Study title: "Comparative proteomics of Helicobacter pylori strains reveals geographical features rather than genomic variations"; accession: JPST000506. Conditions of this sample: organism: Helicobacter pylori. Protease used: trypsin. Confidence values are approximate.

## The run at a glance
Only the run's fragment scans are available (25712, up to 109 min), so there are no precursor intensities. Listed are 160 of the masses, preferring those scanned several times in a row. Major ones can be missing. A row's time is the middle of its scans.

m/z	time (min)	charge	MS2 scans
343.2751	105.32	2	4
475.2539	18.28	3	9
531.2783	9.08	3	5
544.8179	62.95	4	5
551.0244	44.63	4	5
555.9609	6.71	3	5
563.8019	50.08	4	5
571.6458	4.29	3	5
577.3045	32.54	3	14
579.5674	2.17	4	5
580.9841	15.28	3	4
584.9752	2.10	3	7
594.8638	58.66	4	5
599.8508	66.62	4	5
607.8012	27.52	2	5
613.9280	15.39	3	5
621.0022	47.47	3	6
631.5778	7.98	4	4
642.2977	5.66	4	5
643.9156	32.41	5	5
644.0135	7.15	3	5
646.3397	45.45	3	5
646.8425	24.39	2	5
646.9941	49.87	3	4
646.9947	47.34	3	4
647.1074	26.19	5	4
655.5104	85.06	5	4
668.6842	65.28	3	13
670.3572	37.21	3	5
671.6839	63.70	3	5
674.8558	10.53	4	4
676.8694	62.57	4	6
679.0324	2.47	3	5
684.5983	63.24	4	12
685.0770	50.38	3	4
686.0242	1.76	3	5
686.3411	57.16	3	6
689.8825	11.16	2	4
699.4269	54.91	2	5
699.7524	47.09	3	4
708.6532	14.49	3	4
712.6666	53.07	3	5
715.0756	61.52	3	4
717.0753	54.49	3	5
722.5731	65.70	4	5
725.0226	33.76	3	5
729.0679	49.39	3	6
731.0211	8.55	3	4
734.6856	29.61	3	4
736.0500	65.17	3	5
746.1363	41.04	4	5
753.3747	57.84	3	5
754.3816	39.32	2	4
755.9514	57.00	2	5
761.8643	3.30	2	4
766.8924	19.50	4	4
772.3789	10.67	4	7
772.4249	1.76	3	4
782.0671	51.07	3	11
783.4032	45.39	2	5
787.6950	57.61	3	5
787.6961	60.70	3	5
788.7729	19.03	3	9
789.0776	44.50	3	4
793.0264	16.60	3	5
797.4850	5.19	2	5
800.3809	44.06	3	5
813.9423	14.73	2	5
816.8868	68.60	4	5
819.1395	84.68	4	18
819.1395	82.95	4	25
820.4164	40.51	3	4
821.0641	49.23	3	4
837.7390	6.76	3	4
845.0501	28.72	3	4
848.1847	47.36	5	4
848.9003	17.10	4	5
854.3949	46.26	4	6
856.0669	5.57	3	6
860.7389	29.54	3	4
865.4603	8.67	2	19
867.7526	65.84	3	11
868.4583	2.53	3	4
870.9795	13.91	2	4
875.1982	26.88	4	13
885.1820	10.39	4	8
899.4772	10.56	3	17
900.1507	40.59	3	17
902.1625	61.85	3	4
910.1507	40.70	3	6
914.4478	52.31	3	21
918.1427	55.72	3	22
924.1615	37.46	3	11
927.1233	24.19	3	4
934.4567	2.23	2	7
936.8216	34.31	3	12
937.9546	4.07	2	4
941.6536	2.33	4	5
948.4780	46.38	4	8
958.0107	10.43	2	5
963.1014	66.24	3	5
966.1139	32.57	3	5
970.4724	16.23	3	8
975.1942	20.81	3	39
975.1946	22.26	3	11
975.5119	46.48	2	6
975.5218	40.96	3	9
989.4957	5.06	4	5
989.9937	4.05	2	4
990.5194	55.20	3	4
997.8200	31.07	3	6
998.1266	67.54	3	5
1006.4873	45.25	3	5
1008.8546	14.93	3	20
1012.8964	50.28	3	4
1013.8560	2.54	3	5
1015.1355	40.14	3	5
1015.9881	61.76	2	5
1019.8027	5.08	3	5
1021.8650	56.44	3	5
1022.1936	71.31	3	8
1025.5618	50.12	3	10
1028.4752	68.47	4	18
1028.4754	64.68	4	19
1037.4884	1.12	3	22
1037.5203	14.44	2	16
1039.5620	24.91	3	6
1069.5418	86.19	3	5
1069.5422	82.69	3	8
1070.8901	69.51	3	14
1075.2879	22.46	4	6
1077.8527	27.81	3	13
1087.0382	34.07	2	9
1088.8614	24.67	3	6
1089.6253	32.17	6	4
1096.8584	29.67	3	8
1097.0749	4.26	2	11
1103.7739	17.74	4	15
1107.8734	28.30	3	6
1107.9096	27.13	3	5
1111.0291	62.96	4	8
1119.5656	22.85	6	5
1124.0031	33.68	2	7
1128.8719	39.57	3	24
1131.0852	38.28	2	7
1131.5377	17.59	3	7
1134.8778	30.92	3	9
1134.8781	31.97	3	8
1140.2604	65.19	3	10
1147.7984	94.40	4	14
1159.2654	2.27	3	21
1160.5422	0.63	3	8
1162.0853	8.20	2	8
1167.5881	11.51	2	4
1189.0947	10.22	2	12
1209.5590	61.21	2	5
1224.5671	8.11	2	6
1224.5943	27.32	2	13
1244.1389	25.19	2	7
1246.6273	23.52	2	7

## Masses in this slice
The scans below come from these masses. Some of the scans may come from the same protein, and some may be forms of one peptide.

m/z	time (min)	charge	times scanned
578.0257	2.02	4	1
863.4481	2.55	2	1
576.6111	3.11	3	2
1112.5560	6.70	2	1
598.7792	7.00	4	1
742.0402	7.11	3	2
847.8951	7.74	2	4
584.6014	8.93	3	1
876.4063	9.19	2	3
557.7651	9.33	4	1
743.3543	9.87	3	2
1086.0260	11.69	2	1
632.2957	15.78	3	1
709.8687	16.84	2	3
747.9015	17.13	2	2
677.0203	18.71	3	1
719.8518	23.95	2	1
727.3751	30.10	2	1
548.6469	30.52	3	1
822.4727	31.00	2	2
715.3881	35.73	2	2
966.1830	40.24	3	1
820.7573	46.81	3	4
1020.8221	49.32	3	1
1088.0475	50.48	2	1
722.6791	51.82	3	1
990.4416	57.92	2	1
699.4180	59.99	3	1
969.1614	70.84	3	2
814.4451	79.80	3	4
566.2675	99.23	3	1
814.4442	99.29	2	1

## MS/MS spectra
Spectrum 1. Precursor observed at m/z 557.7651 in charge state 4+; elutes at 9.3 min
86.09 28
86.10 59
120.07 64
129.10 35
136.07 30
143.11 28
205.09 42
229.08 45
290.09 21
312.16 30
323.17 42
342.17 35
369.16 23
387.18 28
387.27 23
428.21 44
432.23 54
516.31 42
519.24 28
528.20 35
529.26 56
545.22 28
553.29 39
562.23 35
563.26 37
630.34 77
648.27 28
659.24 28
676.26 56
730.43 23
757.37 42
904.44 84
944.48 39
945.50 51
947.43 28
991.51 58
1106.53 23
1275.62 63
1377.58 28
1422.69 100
ID: NNLYGMIFGLNSFDITSH(+57.02)K
Conf.: 70%
Next best: something unlisted (30%)
Annotation:
86.10,imm L/I
205.09,internal FG
323.17,y2-H2O
342.17,b3
428.21,y3
529.26,y4
545.22,b5-NH3
676.26,b6-NH3
757.37,y6
904.44,y7
1106.53,b10-NH3
1275.62,y11
1422.69,y12

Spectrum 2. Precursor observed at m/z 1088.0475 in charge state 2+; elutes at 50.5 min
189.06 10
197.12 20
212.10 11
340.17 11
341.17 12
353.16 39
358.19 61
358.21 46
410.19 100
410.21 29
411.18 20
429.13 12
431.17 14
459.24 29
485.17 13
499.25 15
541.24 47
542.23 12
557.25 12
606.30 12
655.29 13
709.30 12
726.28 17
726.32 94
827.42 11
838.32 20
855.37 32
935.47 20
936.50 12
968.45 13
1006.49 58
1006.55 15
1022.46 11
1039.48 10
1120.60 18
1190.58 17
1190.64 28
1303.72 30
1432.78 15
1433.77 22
ID: QIQGMNAELAIASLEFTPNK
Conf.: 90%
Annotation:
341.17,y3-NH3
358.21,y3
410.21,b4-NH3
431.17,internal QGMN
459.24,y4
541.24,b5-NH3
542.23,b5-NH3 isotope
606.30,y5
655.29,b6-NH3
726.32,b7-NH3
855.37,b8-NH3
935.47,y8
968.45,b9-NH3
1006.55,y9
1039.48,b10-NH3
1190.64,y11
1303.72,y12
1432.78,y13
1433.77,y13 isotope

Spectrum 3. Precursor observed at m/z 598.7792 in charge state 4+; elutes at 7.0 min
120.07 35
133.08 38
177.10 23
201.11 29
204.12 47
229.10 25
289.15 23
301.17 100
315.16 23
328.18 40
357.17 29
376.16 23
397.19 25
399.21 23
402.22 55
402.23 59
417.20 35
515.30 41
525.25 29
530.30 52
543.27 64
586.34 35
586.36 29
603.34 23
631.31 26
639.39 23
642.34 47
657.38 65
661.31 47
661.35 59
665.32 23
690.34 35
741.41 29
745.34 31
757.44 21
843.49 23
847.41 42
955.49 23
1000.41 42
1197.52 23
ID: unidentified

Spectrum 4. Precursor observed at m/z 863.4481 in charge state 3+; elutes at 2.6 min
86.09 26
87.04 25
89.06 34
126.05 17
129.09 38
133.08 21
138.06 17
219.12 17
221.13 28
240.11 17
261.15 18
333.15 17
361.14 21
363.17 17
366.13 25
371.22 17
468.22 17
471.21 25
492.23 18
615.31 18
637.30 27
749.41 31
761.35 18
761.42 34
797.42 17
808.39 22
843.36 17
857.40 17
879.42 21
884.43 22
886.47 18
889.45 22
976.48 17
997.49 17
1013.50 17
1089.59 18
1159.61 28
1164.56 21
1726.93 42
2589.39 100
ID: KEINLYQSLLNLC(+57.02)LHEGFVGIK
Conf.: 90%
Annotation:
86.09,imm L/I
371.22,b3
749.41,y7
761.42,b6
886.47,y8
889.45,b7
976.48,b8
1013.50,b17++
1089.59,b9
1159.61,y10

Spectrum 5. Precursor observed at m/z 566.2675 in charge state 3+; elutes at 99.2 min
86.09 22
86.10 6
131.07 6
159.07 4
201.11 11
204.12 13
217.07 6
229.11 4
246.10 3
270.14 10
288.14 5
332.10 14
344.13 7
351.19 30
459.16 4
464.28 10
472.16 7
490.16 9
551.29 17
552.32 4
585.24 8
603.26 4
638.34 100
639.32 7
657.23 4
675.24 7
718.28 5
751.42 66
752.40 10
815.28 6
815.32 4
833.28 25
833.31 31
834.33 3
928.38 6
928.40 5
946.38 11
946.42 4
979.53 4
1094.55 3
ID: GTSEDLDDILSSIFGK
Conf.: 85%
Next best: something unlisted (15%)
Annotation:
351.19,y3
459.16,internal DLDD
464.28,y4
472.16,b5-H2O
490.16,b5
585.24,b6-H2O
603.26,b6
638.34,y6
718.28,b7
751.42,y7
815.28,b8-H2O
833.31,b8
928.38,b9-H2O
946.38,b9
979.53,y9
1094.55,y10

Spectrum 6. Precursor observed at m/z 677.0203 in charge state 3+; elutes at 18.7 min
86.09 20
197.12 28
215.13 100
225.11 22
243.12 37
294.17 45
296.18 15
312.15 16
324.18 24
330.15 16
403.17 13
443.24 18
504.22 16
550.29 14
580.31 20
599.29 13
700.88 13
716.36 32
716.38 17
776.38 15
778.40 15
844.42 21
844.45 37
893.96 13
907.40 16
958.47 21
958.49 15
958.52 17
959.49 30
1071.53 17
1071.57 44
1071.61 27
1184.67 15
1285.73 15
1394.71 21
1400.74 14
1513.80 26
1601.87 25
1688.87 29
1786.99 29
ID: EIVSSLDTILLEHGIDFK
Conf.: 99%
Annotation:
443.24,internal LDTI
700.88,y12++
716.38,y6
844.45,y15++
893.96,y16++
958.49,y8
958.52,b9
1071.57,y9
1071.61,b10
1184.67,b11
1285.73,y11
1400.74,y12
1513.80,y13
1786.99,y16

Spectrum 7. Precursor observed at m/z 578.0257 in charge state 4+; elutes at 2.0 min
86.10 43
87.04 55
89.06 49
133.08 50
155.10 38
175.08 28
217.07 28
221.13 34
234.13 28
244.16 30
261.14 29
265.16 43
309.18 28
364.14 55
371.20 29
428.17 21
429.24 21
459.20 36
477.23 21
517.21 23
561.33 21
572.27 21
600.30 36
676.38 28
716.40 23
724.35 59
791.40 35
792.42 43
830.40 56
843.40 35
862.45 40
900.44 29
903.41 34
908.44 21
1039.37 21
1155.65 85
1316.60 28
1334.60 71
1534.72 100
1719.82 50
ID: TDFILGQSLEDFLDKTDHSK
Conf.: 90%
Annotation:
217.07,b2
364.14,b3
371.20,y3
477.23,b4
724.35,y12++
830.40,y7
908.44,y16-NH3++
1316.60,y11-H2O
1334.60,y11
1534.72,y13
1719.82,y15

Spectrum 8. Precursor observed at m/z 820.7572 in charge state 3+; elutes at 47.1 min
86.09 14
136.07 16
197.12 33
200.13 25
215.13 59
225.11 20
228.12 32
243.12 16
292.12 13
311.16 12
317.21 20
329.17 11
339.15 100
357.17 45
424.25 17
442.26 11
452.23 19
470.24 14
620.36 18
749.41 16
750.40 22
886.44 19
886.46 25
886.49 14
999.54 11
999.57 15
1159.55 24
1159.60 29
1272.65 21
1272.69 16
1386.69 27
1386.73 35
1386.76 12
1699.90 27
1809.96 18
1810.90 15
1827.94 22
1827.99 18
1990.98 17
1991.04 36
Relative to scan 4, the neutral mass is about 128.07 Da lighter. The peaks in common include that scan's y7, y8 and y10.
ID: EINLYQSLLNLC(+57.02)LHEGFVGIK
Conf.: 99%
Annotation:
200.13,y4-NH3++
317.21,y3
339.15,b3-H2O
357.17,b3
452.23,b4-H2O
620.36,y6
749.41,y7
750.40,y13++
886.49,y8
999.57,y9
1159.60,y10
1272.69,y11
1386.73,y12
1699.90,y15
1809.96,y16-H2O
1810.90,y16-NH3
1827.99,y16
1991.04,y17

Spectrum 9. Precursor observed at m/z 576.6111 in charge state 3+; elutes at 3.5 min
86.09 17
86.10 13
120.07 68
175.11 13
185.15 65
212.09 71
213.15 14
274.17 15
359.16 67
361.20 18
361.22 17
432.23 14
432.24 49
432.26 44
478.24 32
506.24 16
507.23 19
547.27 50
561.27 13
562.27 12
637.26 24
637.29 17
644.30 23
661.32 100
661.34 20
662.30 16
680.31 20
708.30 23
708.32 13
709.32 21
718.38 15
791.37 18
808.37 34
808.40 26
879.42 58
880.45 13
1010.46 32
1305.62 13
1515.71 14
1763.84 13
ID: LVPNFFMAFNDASVR
Conf.: 99%
Annotation:
86.10,a1
274.17,y2
359.16,internal PNF
361.22,y3
432.26,y4
506.24,internal PNFF
547.27,y5
644.30,y6-NH3
661.32,y6
708.32,internal PNFFMA
718.38,b6
791.37,y7-NH3
808.40,y7
879.42,y8
1010.46,y9
1515.71,y13

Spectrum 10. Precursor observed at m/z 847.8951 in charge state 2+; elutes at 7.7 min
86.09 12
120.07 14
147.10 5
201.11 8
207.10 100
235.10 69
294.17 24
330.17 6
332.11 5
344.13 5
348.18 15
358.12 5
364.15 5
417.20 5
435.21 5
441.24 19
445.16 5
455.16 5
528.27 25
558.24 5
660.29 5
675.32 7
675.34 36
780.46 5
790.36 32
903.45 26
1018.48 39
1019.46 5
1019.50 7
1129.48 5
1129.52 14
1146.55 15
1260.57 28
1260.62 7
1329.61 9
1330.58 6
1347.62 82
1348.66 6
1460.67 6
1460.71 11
ID: SFLSNQDLDFSFFK
Conf.: 99%
Annotation:
86.09,imm L/I
235.10,b2
294.17,y2
330.17,b3-H2O
348.18,b3
417.20,b4-H2O
435.21,b4
441.24,y3
445.16,internal SNQD
528.27,y4
660.29,b6-NH3
675.34,y5
790.36,y6
903.45,y7
1018.48,y8
1019.50,y8 isotope
1129.52,y9-NH3
1146.55,y9
1260.57,y10
1329.61,y11-H2O
1330.58,y11-NH3
1347.62,y11
1460.71,y12

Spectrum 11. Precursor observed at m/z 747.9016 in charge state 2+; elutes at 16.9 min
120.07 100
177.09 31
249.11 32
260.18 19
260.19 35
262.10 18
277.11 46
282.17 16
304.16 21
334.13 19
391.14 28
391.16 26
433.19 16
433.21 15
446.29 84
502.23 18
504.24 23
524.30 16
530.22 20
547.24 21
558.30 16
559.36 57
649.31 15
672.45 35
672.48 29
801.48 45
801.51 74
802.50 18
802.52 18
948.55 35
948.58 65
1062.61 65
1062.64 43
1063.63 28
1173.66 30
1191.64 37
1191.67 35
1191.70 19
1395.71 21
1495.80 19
ID: VGFENFEILSVLK
Conf.: 99%
Annotation:
260.19,y2
304.16,b3
334.13,internal GFE
391.16,internal FEN
433.21,b4
446.29,y4
504.24,internal NFEI
530.22,b5-NH3
547.24,b5
559.36,y5
672.48,y6
801.51,y7
802.50,y7 isotope
802.52,y7 isotope
948.58,y8
1062.61,y9
1063.63,y9 isotope
1173.66,y10-H2O
1191.67,y10
1395.71,y12

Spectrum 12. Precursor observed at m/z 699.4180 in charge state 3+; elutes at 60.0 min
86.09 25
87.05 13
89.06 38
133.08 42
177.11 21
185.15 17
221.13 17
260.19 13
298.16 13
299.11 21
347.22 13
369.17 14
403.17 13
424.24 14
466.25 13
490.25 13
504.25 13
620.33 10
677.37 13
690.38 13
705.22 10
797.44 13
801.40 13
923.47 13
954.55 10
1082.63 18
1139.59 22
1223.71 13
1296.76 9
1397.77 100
ID: not identified

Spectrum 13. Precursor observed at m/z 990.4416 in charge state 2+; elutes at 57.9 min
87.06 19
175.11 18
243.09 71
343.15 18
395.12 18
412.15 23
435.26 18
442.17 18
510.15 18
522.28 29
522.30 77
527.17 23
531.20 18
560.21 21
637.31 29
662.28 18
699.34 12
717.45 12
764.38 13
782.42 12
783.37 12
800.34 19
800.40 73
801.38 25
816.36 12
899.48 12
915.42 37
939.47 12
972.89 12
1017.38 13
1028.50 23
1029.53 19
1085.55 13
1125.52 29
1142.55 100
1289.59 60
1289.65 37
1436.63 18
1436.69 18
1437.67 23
ID: NQWDFFNLDYDSFIR
Conf.: 99%
Annotation:
87.06,a1
412.15,b3-NH3
435.26,y3
522.30,y4
527.17,b4-NH3
637.31,y5
783.37,y6-NH3
800.40,y6
915.42,y7
1028.50,y8
1125.52,y9-NH3
1142.55,y9
1289.59,y10
1436.69,y11

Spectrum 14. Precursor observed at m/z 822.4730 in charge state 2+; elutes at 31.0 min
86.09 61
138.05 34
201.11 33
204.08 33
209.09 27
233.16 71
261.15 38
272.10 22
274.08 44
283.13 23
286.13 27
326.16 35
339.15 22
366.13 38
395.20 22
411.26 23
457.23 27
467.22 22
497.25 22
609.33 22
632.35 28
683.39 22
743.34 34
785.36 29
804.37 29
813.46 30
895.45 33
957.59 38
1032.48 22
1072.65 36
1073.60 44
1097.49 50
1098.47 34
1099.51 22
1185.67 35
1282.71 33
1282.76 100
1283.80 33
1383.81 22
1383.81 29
ID: IFTPIDIIVDEIKK
Conf.: 90%
Annotation:
233.16,a2
261.15,b2
457.23,internal IVDE
632.35,y5
683.39,y12-H2O++
813.46,precursor-H2O++
957.59,y8
1072.65,y9
1185.67,y10
1282.76,y11
1383.81,y12

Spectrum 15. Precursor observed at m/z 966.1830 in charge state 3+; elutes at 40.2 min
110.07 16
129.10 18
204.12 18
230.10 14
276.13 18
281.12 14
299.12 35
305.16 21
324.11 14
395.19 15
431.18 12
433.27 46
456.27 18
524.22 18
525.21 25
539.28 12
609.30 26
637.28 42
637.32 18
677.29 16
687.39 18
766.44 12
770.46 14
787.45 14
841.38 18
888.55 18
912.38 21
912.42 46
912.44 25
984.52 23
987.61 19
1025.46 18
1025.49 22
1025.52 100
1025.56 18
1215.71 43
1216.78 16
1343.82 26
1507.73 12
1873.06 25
ID: TGGNHGIGFAIPSNMVKDIVTQLIKTGK
Conf.: 90%
Annotation:
433.27,y4
524.22,b6
609.30,a7
637.32,b7
677.29,b8-NH3
770.46,y7-NH3
787.45,y14++
841.38,b9
888.55,y8
912.44,b10
987.61,y9
1025.52,b11
1215.71,y11
1343.82,y12

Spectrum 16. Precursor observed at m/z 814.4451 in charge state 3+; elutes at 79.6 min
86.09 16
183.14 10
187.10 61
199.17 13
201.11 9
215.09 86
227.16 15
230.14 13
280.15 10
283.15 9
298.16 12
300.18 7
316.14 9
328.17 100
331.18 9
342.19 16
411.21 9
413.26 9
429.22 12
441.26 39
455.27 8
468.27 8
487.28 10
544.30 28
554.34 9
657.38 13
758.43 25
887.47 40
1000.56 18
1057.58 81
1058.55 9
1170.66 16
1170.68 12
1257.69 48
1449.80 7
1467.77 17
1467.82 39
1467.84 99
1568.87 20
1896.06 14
ID: DVLLLD(+57.02)VTPLSLGIETLGGVMTK
Conf.: 25%
Next best: DVLLLDVTPLSLGIE(+57.02)TLGGVMTK (5%); something unlisted (70%)
The doubt is over which residue is modified.
Annotation for the leading candidate:
187.10,a2
215.09,b2
230.14,y2-H2O
300.18,a3
328.17,b3
413.26,a4
441.26,b4
468.27,internal PLSLG
544.30,y11-H2O++
554.34,b5
758.43,y15++
1057.58,y20++

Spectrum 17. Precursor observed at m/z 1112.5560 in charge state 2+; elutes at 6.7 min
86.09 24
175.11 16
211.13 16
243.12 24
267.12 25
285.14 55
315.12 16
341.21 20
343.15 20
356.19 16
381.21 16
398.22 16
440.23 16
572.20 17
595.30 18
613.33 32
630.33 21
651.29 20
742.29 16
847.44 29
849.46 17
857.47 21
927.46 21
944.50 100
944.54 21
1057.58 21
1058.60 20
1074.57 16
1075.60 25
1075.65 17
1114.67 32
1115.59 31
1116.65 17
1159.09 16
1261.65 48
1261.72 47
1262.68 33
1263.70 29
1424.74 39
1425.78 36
ID: ILNGIC(+57.02)EYFGISQVNEVLR
Conf.: 90%
Annotation:
175.11,y1
341.21,b3
343.15,internal VNE
381.21,b4-NH3
398.22,b4
613.33,y5-NH3
630.33,y5
857.47,y7
927.46,y8-NH3
944.50,y8
1057.58,y9
1261.65,y11
1262.68,y11 isotope
1263.70,y11 2nd isotope
1424.74,y12

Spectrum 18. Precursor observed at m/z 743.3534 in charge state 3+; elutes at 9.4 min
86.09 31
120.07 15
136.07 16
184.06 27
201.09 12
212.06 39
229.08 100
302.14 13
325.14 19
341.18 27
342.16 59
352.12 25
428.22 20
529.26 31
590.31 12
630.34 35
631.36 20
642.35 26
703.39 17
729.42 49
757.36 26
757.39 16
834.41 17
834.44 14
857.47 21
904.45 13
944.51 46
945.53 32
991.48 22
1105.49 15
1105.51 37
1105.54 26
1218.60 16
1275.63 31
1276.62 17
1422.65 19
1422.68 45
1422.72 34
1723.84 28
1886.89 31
ID: NNLYGMIFGLNSFDITSH(+57.02)K
Conf.: 75%
Next best: something unlisted (25%)
Annotation:
341.18,y2
428.22,y3
529.26,y4
642.35,y5
757.39,y6
904.45,y7
991.48,y8
1105.54,y9
1218.60,y10
1275.63,y11
1276.62,y11 isotope
1422.72,y12
1723.84,y15
1886.89,y16

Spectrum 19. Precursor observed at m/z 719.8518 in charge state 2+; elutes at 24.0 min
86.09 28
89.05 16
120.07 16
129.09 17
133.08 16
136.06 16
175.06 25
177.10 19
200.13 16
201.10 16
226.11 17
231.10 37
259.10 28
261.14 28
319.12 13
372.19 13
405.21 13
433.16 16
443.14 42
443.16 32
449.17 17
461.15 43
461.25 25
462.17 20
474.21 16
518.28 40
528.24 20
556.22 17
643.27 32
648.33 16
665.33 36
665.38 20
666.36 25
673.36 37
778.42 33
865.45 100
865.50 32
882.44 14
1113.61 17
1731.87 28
ID: (-17.03)-QFDSLSLFGSINK
Conf.: 90%
Annotation:
231.10,a2
405.21,internal SLFG
433.16,a4
461.15,b4
461.25,y4
518.28,y5
556.22,b5-H2O
648.33,y6-NH3
778.42,y7
865.45,y8

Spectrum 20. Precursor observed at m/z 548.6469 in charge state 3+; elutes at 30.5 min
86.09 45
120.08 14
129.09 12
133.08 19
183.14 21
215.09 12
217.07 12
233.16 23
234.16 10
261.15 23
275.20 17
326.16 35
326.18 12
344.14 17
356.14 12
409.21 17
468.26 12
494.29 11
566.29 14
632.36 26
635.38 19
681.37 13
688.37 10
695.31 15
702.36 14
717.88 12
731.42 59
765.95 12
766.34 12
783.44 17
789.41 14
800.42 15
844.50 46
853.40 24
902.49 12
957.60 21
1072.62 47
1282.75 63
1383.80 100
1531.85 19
The same neutral mass as scan 14, at another charge and at about the same time. Recurring here: that scan's y5, y8, y11 and y12.
ID: IFTPIDIIVDEIKK
Conf.: 99%
Annotation:
120.08,imm F
632.36,y5
731.42,y6
765.95,y13++
844.50,y7
957.60,y8
1072.62,y9
1282.75,y11
1383.80,y12

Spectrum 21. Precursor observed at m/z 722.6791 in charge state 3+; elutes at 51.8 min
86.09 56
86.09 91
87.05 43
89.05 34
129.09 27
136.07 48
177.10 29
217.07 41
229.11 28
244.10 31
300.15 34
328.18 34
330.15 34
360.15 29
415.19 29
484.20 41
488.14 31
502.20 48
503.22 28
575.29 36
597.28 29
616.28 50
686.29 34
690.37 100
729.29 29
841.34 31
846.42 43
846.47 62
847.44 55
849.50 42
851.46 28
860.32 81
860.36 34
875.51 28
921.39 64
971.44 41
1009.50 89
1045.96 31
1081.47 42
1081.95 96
ID: LWDSDNEIALYGVLDSLDK
Conf.: 90%
Annotation:
86.09,imm L/I
328.18,internal VLD
415.19,b3
484.20,b4-H2O
690.37,y6
846.47,y8
860.32,b7
1009.50,y9

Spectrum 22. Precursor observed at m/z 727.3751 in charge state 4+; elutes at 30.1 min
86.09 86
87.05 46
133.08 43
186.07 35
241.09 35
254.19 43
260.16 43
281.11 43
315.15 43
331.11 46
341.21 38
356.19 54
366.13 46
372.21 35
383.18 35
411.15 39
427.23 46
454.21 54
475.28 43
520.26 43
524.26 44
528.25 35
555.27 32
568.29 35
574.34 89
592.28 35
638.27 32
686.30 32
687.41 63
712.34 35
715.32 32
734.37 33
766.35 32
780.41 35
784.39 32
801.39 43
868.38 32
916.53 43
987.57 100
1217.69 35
ID: no confident match

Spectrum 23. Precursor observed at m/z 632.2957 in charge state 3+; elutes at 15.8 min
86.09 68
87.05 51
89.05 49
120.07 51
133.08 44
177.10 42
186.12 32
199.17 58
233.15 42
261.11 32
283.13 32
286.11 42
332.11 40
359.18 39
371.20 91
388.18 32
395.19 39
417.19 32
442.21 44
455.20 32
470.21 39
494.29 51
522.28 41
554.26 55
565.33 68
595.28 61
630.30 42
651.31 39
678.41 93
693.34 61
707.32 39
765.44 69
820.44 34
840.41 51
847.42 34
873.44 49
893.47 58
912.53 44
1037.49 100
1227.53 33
ID: FAYGGVC(+57.02)NNFSIASFLK
Conf.: 90%
Annotation:
494.29,y4
565.33,y5
595.28,b6
678.41,y6
765.44,y7

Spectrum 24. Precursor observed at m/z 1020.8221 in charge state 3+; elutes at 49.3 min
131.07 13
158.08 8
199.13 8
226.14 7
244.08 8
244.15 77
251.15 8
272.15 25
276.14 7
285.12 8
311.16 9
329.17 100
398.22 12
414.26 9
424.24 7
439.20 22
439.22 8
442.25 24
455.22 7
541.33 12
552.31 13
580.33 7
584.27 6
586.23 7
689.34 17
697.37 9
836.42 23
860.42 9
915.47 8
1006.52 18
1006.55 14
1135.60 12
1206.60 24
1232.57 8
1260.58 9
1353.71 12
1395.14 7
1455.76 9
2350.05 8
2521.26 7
ID: (+57.02)-TIGLVGLGDQDTYSETFAEGIFHIYEK
Conf.: 70%
Next best: something unlisted (30%)
Annotation:
251.15,internal HI
311.16,b3-H2O
329.17,b3
398.22,internal IFH
424.24,b4-H2O
439.22,y3
442.25,b4
541.33,b5
552.31,y4
580.33,b6-H2O
689.34,y5
836.42,y6
1006.55,y8
1135.60,y9
1206.60,y10
1260.58,y22++
1353.71,y11
1395.14,y25++
2350.05,y20

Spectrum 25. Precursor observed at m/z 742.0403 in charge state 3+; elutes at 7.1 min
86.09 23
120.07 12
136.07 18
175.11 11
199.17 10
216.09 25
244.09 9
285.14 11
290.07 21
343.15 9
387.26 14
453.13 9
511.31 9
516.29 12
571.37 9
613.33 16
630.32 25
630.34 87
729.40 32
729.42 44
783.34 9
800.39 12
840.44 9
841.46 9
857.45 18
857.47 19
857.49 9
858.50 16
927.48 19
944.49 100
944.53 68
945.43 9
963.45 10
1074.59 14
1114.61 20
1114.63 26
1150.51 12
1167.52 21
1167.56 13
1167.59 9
ID: ILNGIC(+57.02)EYFGISQVNEVLR
Conf.: 99%
Annotation:
199.17,a2
244.09,internal NE
387.26,y3
511.31,b5
516.29,y4
613.33,y5-NH3
630.34,y5
729.42,y6
783.34,b7-NH3
800.39,b7
840.44,y7-NH3
857.45,y14++
857.49,y7
927.48,y8-NH3
944.53,y8
945.43,b8-H2O
963.45,b8
1114.63,y10
1150.51,b10-NH3
1167.56,b10

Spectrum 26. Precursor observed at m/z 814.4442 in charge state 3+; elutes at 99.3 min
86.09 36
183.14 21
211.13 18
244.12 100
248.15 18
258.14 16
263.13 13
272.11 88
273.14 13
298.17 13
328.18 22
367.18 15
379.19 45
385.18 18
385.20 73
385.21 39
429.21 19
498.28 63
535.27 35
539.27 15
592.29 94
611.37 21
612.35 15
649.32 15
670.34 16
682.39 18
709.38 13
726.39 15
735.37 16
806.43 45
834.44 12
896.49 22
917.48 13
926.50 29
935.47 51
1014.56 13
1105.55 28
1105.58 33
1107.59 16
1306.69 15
ID: (+57.02)-DVLLLDVTPLSLGIETLGGVMTK
Conf.: 35%
Next best: something unlisted (65%)
Annotation:
86.09,imm L/I
244.12,a2
248.15,y2
258.14,internal SLG
272.11,b2
298.17,internal VTP
328.18,internal LDV
367.18,b3-H2O
379.19,y3
385.21,b3
498.28,b4
535.27,y5
592.29,y6
611.37,b5
726.39,b6
806.43,y8
917.48,y9-H2O
926.50,b8
935.47,y9
1105.58,y11

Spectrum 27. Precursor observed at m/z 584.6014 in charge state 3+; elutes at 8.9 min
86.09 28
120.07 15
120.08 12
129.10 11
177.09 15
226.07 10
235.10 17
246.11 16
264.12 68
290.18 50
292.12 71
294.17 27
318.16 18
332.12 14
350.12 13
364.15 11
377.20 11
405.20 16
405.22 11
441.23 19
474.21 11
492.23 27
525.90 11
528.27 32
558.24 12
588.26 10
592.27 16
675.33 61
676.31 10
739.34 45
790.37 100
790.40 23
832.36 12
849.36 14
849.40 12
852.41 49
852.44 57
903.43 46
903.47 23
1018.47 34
Relative to scan 10, the neutral mass is about 57.01 Da heavier. Shared peaks include that scan's y2, y3, y4, y5, y6, y7 and y8.
ID: (+57.02)-SFLSNQDLDFSFFK
Conf.: 70%
Next best: something unlisted (30%)
Annotation:
86.09,imm L/I
120.08,imm F
264.12,a2
292.12,b2
294.17,y2
332.12,internal DFS-H2O
350.12,internal DFS
377.20,a3
405.22,b3
441.23,y3
492.23,b4
528.27,y4
588.26,b5-H2O
675.33,y5
790.37,y6
849.36,b7
903.47,y7
1018.47,y8

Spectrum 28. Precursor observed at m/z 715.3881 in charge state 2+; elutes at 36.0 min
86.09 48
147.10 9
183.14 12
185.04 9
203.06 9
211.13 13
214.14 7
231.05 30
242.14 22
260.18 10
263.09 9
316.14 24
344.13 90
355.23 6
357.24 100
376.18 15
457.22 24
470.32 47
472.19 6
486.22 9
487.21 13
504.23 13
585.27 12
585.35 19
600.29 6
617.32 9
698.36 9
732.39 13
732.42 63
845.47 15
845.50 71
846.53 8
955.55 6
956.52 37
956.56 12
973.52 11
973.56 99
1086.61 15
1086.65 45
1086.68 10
ID: DDIIQIFDLPLK
Conf.: 99%
Annotation:
86.09,imm L/I
203.06,a2
231.05,b2
260.18,y2
316.14,a3
344.13,b3
355.23,internal IIQ
357.24,y3
376.18,internal IFD
457.22,b4
470.32,y4
504.23,internal QIFD
585.27,b5
585.35,y5
698.36,b6
732.42,y6
845.47,b7
845.50,y7
955.55,y8-H2O
956.56,y8-NH3
973.56,y8
1086.65,y9

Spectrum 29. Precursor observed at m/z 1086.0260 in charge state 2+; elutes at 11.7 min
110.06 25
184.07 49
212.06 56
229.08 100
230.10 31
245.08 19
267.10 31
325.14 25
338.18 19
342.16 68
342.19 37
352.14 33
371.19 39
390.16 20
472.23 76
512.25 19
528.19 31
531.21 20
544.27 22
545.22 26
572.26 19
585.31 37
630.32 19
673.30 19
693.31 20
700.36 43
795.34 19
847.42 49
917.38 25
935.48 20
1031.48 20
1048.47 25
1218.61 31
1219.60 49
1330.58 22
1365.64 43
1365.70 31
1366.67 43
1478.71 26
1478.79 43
ID: NNLYGMIFGLNSFDITSHK
Conf.: 90%
Annotation:
371.19,y3
544.27,b5-H2O
545.22,b5-NH3
693.31,b6
700.36,y6
847.42,y7
935.48,b8-H2O
1031.48,y9-NH3
1048.47,y9
1218.61,y11
1219.60,b11-H2O
1365.70,y12
1478.79,y13

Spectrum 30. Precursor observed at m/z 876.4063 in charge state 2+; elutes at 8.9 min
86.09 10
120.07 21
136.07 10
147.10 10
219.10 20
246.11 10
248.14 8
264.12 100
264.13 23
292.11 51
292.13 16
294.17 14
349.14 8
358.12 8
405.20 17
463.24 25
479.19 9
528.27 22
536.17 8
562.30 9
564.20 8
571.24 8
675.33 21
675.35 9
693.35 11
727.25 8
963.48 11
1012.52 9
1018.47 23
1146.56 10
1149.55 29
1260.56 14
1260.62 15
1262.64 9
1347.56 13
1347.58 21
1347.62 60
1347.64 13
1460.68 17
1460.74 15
Against scan 10, this peptide measures about 57.02 Da heavier. Recurring here: that scan's y2, y4, y5, y8, y9, y10, y11 and y12. Shifted by that mass: that scan's b2 to 292.13, b3 to 405.20.
ID: (+57.02)-SFLSNQDLDFSFFK
Conf.: 60%
Next best: something unlisted (40%)
Annotation:
264.13,a2
292.13,b2
294.17,y2
405.20,b3
528.27,y4
675.35,y5
1018.47,y8
1146.56,y9
1260.56,y10
1347.62,y11
1460.68,y12

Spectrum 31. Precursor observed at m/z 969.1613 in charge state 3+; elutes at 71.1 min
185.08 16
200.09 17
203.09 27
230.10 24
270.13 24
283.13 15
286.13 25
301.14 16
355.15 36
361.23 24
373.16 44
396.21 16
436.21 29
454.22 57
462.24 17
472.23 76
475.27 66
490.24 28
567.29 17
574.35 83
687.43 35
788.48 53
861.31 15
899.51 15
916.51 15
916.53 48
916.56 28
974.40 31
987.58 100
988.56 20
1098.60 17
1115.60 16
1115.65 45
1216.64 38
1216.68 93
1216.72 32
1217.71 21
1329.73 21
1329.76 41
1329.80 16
ID: no peptide assigned

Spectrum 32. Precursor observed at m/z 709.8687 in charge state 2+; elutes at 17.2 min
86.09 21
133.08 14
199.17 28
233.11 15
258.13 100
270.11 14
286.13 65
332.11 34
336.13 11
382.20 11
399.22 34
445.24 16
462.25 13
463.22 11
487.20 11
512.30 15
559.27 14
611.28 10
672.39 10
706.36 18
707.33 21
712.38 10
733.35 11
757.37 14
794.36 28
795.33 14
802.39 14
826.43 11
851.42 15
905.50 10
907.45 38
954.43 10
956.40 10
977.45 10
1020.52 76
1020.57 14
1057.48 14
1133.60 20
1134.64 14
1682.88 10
ID: (+57.02)-DLIIISMLNSDK
Conf.: 60%
Next best: D(+57.02)LIIISMLNSDK (10%); something unlisted (30%)
The doubt is over which residue is modified.
Annotation for the leading candidate:
258.13,a2
286.13,b2
399.22,b3
445.24,y8-H2O++
463.22,y4
512.30,b4
559.27,y5-NH3
707.33,y6
794.36,y7
907.45,y8
1020.52,y9
1133.60,y10

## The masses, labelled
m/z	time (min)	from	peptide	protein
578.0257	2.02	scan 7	TDFILGQSLEDFLDKTDHSK	cmoB
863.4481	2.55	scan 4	KEINLYQSLLNLC(+57.02)LHEGFVGIK	Hemolysin (A0A1Q2RUL0)
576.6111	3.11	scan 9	LVPNFFMAFNDASVR	Valyl-tRNA synthetase (A0AAE7AML4)
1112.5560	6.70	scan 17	ILNGIC(+57.02)EYFGISQVNEVLR	a variant or close relative of hisS
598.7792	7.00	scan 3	unknown	-
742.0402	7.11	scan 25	ILNGIC(+57.02)EYFGISQVNEVLR	a variant or close relative of hisS
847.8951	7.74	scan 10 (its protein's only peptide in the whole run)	SFLSNQDLDFSFFK	Cag pathogenicity island protein (Q75X45) (rests on one peptide)
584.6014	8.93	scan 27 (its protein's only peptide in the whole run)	(+57.02)-SFLSNQDLDFSFFK (uncertain)	Cag pathogenicity island protein (Q75X45), if the peptide is right (rests on one peptide)
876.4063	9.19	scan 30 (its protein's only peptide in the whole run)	(+57.02)-SFLSNQDLDFSFFK (uncertain)	Cag pathogenicity island protein (Q75X45), if the peptide is right (rests on one peptide)
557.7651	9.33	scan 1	NNLYGMIFGLNSFDITSH(+57.02)K (uncertain)	Hemolysin (A0A1Q2RUL0), if the peptide is right
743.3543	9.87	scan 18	NNLYGMIFGLNSFDITSH(+57.02)K (uncertain)	Hemolysin (A0A1Q2RUL0), if the peptide is right
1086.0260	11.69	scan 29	NNLYGMIFGLNSFDITSHK	Hemolysin (A0A1Q2RUL0)
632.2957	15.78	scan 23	FAYGGVC(+57.02)NNFSIASFLK	Valyl-tRNA synthetase (A0AAE7AML4)
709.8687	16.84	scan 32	(+57.02)-DLIIISMLNSDK (uncertain)	Disulfide bond formation protein B (A0A7K1P163), if the peptide is right
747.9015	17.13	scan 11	VGFENFEILSVLK	cmoB
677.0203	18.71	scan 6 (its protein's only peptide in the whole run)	EIVSSLDTILLEHGIDFK	Uroporphyrinogen-III synthase (A0AAC8N1Z3) (rests on one peptide)
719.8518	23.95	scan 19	(-17.03)-QFDSLSLFGSINK	DUF3971 domain-containing protein (A0A7K1P0Y6) (or a close relative)
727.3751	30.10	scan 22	unknown	-
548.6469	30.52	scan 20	IFTPIDIIVDEIKK	DUF3971 domain-containing protein (A0A7K1P0Y6)
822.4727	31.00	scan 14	IFTPIDIIVDEIKK	DUF3971 domain-containing protein (A0A7K1P0Y6)
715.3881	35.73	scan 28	DDIIQIFDLPLK	DnaJ family protein (A0A518YFS6)
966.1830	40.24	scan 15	TGGNHGIGFAIPSNMVKDIVTQLIKTGK	DegQ family serine endoprotease (A0A293VDS8)
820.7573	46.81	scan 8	EINLYQSLLNLC(+57.02)LHEGFVGIK	Hemolysin (A0A1Q2RUL0)
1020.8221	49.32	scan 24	(+57.02)-TIGLVGLGDQDTYSETFAEGIFHIYEK (uncertain)	fldA, if the peptide is right
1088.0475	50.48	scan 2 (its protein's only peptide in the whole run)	QIQGMNAELAIASLEFTPNK	rplV (rests on one peptide)
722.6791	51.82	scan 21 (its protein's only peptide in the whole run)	LWDSDNEIALYGVLDSLDK	dam1 (rests on one peptide)
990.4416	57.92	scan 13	NQWDFFNLDYDSFIR	a variant or close relative of metG
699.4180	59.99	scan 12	unknown	-
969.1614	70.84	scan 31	unknown	-
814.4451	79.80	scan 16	DVLLLD(+57.02)VTPLSLGIETLGGVMTK (only a guess)	dnaK, if the peptide is right
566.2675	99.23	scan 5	GTSEDLDDILSSIFGK	-
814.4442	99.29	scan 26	(+57.02)-DVLLLDVTPLSLGIETLGGVMTK (only a guess)	dnaK, if the peptide is right

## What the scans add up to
- Scans 4, 8 and 29: 3 peptides of Hemolysin (F7218_05725, A0A1Q2RUL0). These scans cover residues 23-44 and 320-338 of its 433 residues. Scans 1 and 18 may belong here too.
- Scans 7 and 11: 2 peptides of tRNA U34 carboxymethyltransferase (cmoB, Q9ZKH1). These scans cover residues 200-212 and 221-240 of its 261 residues.
- Scans 9 and 23: 2 peptides of Valyl-tRNA synthetase (HK440_01010, A0AAE7AML4). These scans cover residues 95-109 and 138-154 of its 275 residues.
- Scans 14, 19 and 20: 2 peptides of DUF3971 domain-containing protein (F7218_05790, A0A7K1P0Y6). These scans cover residues 621-633 and 957-970 of its 977 residues. 1 of the peptides could also come from a close relative.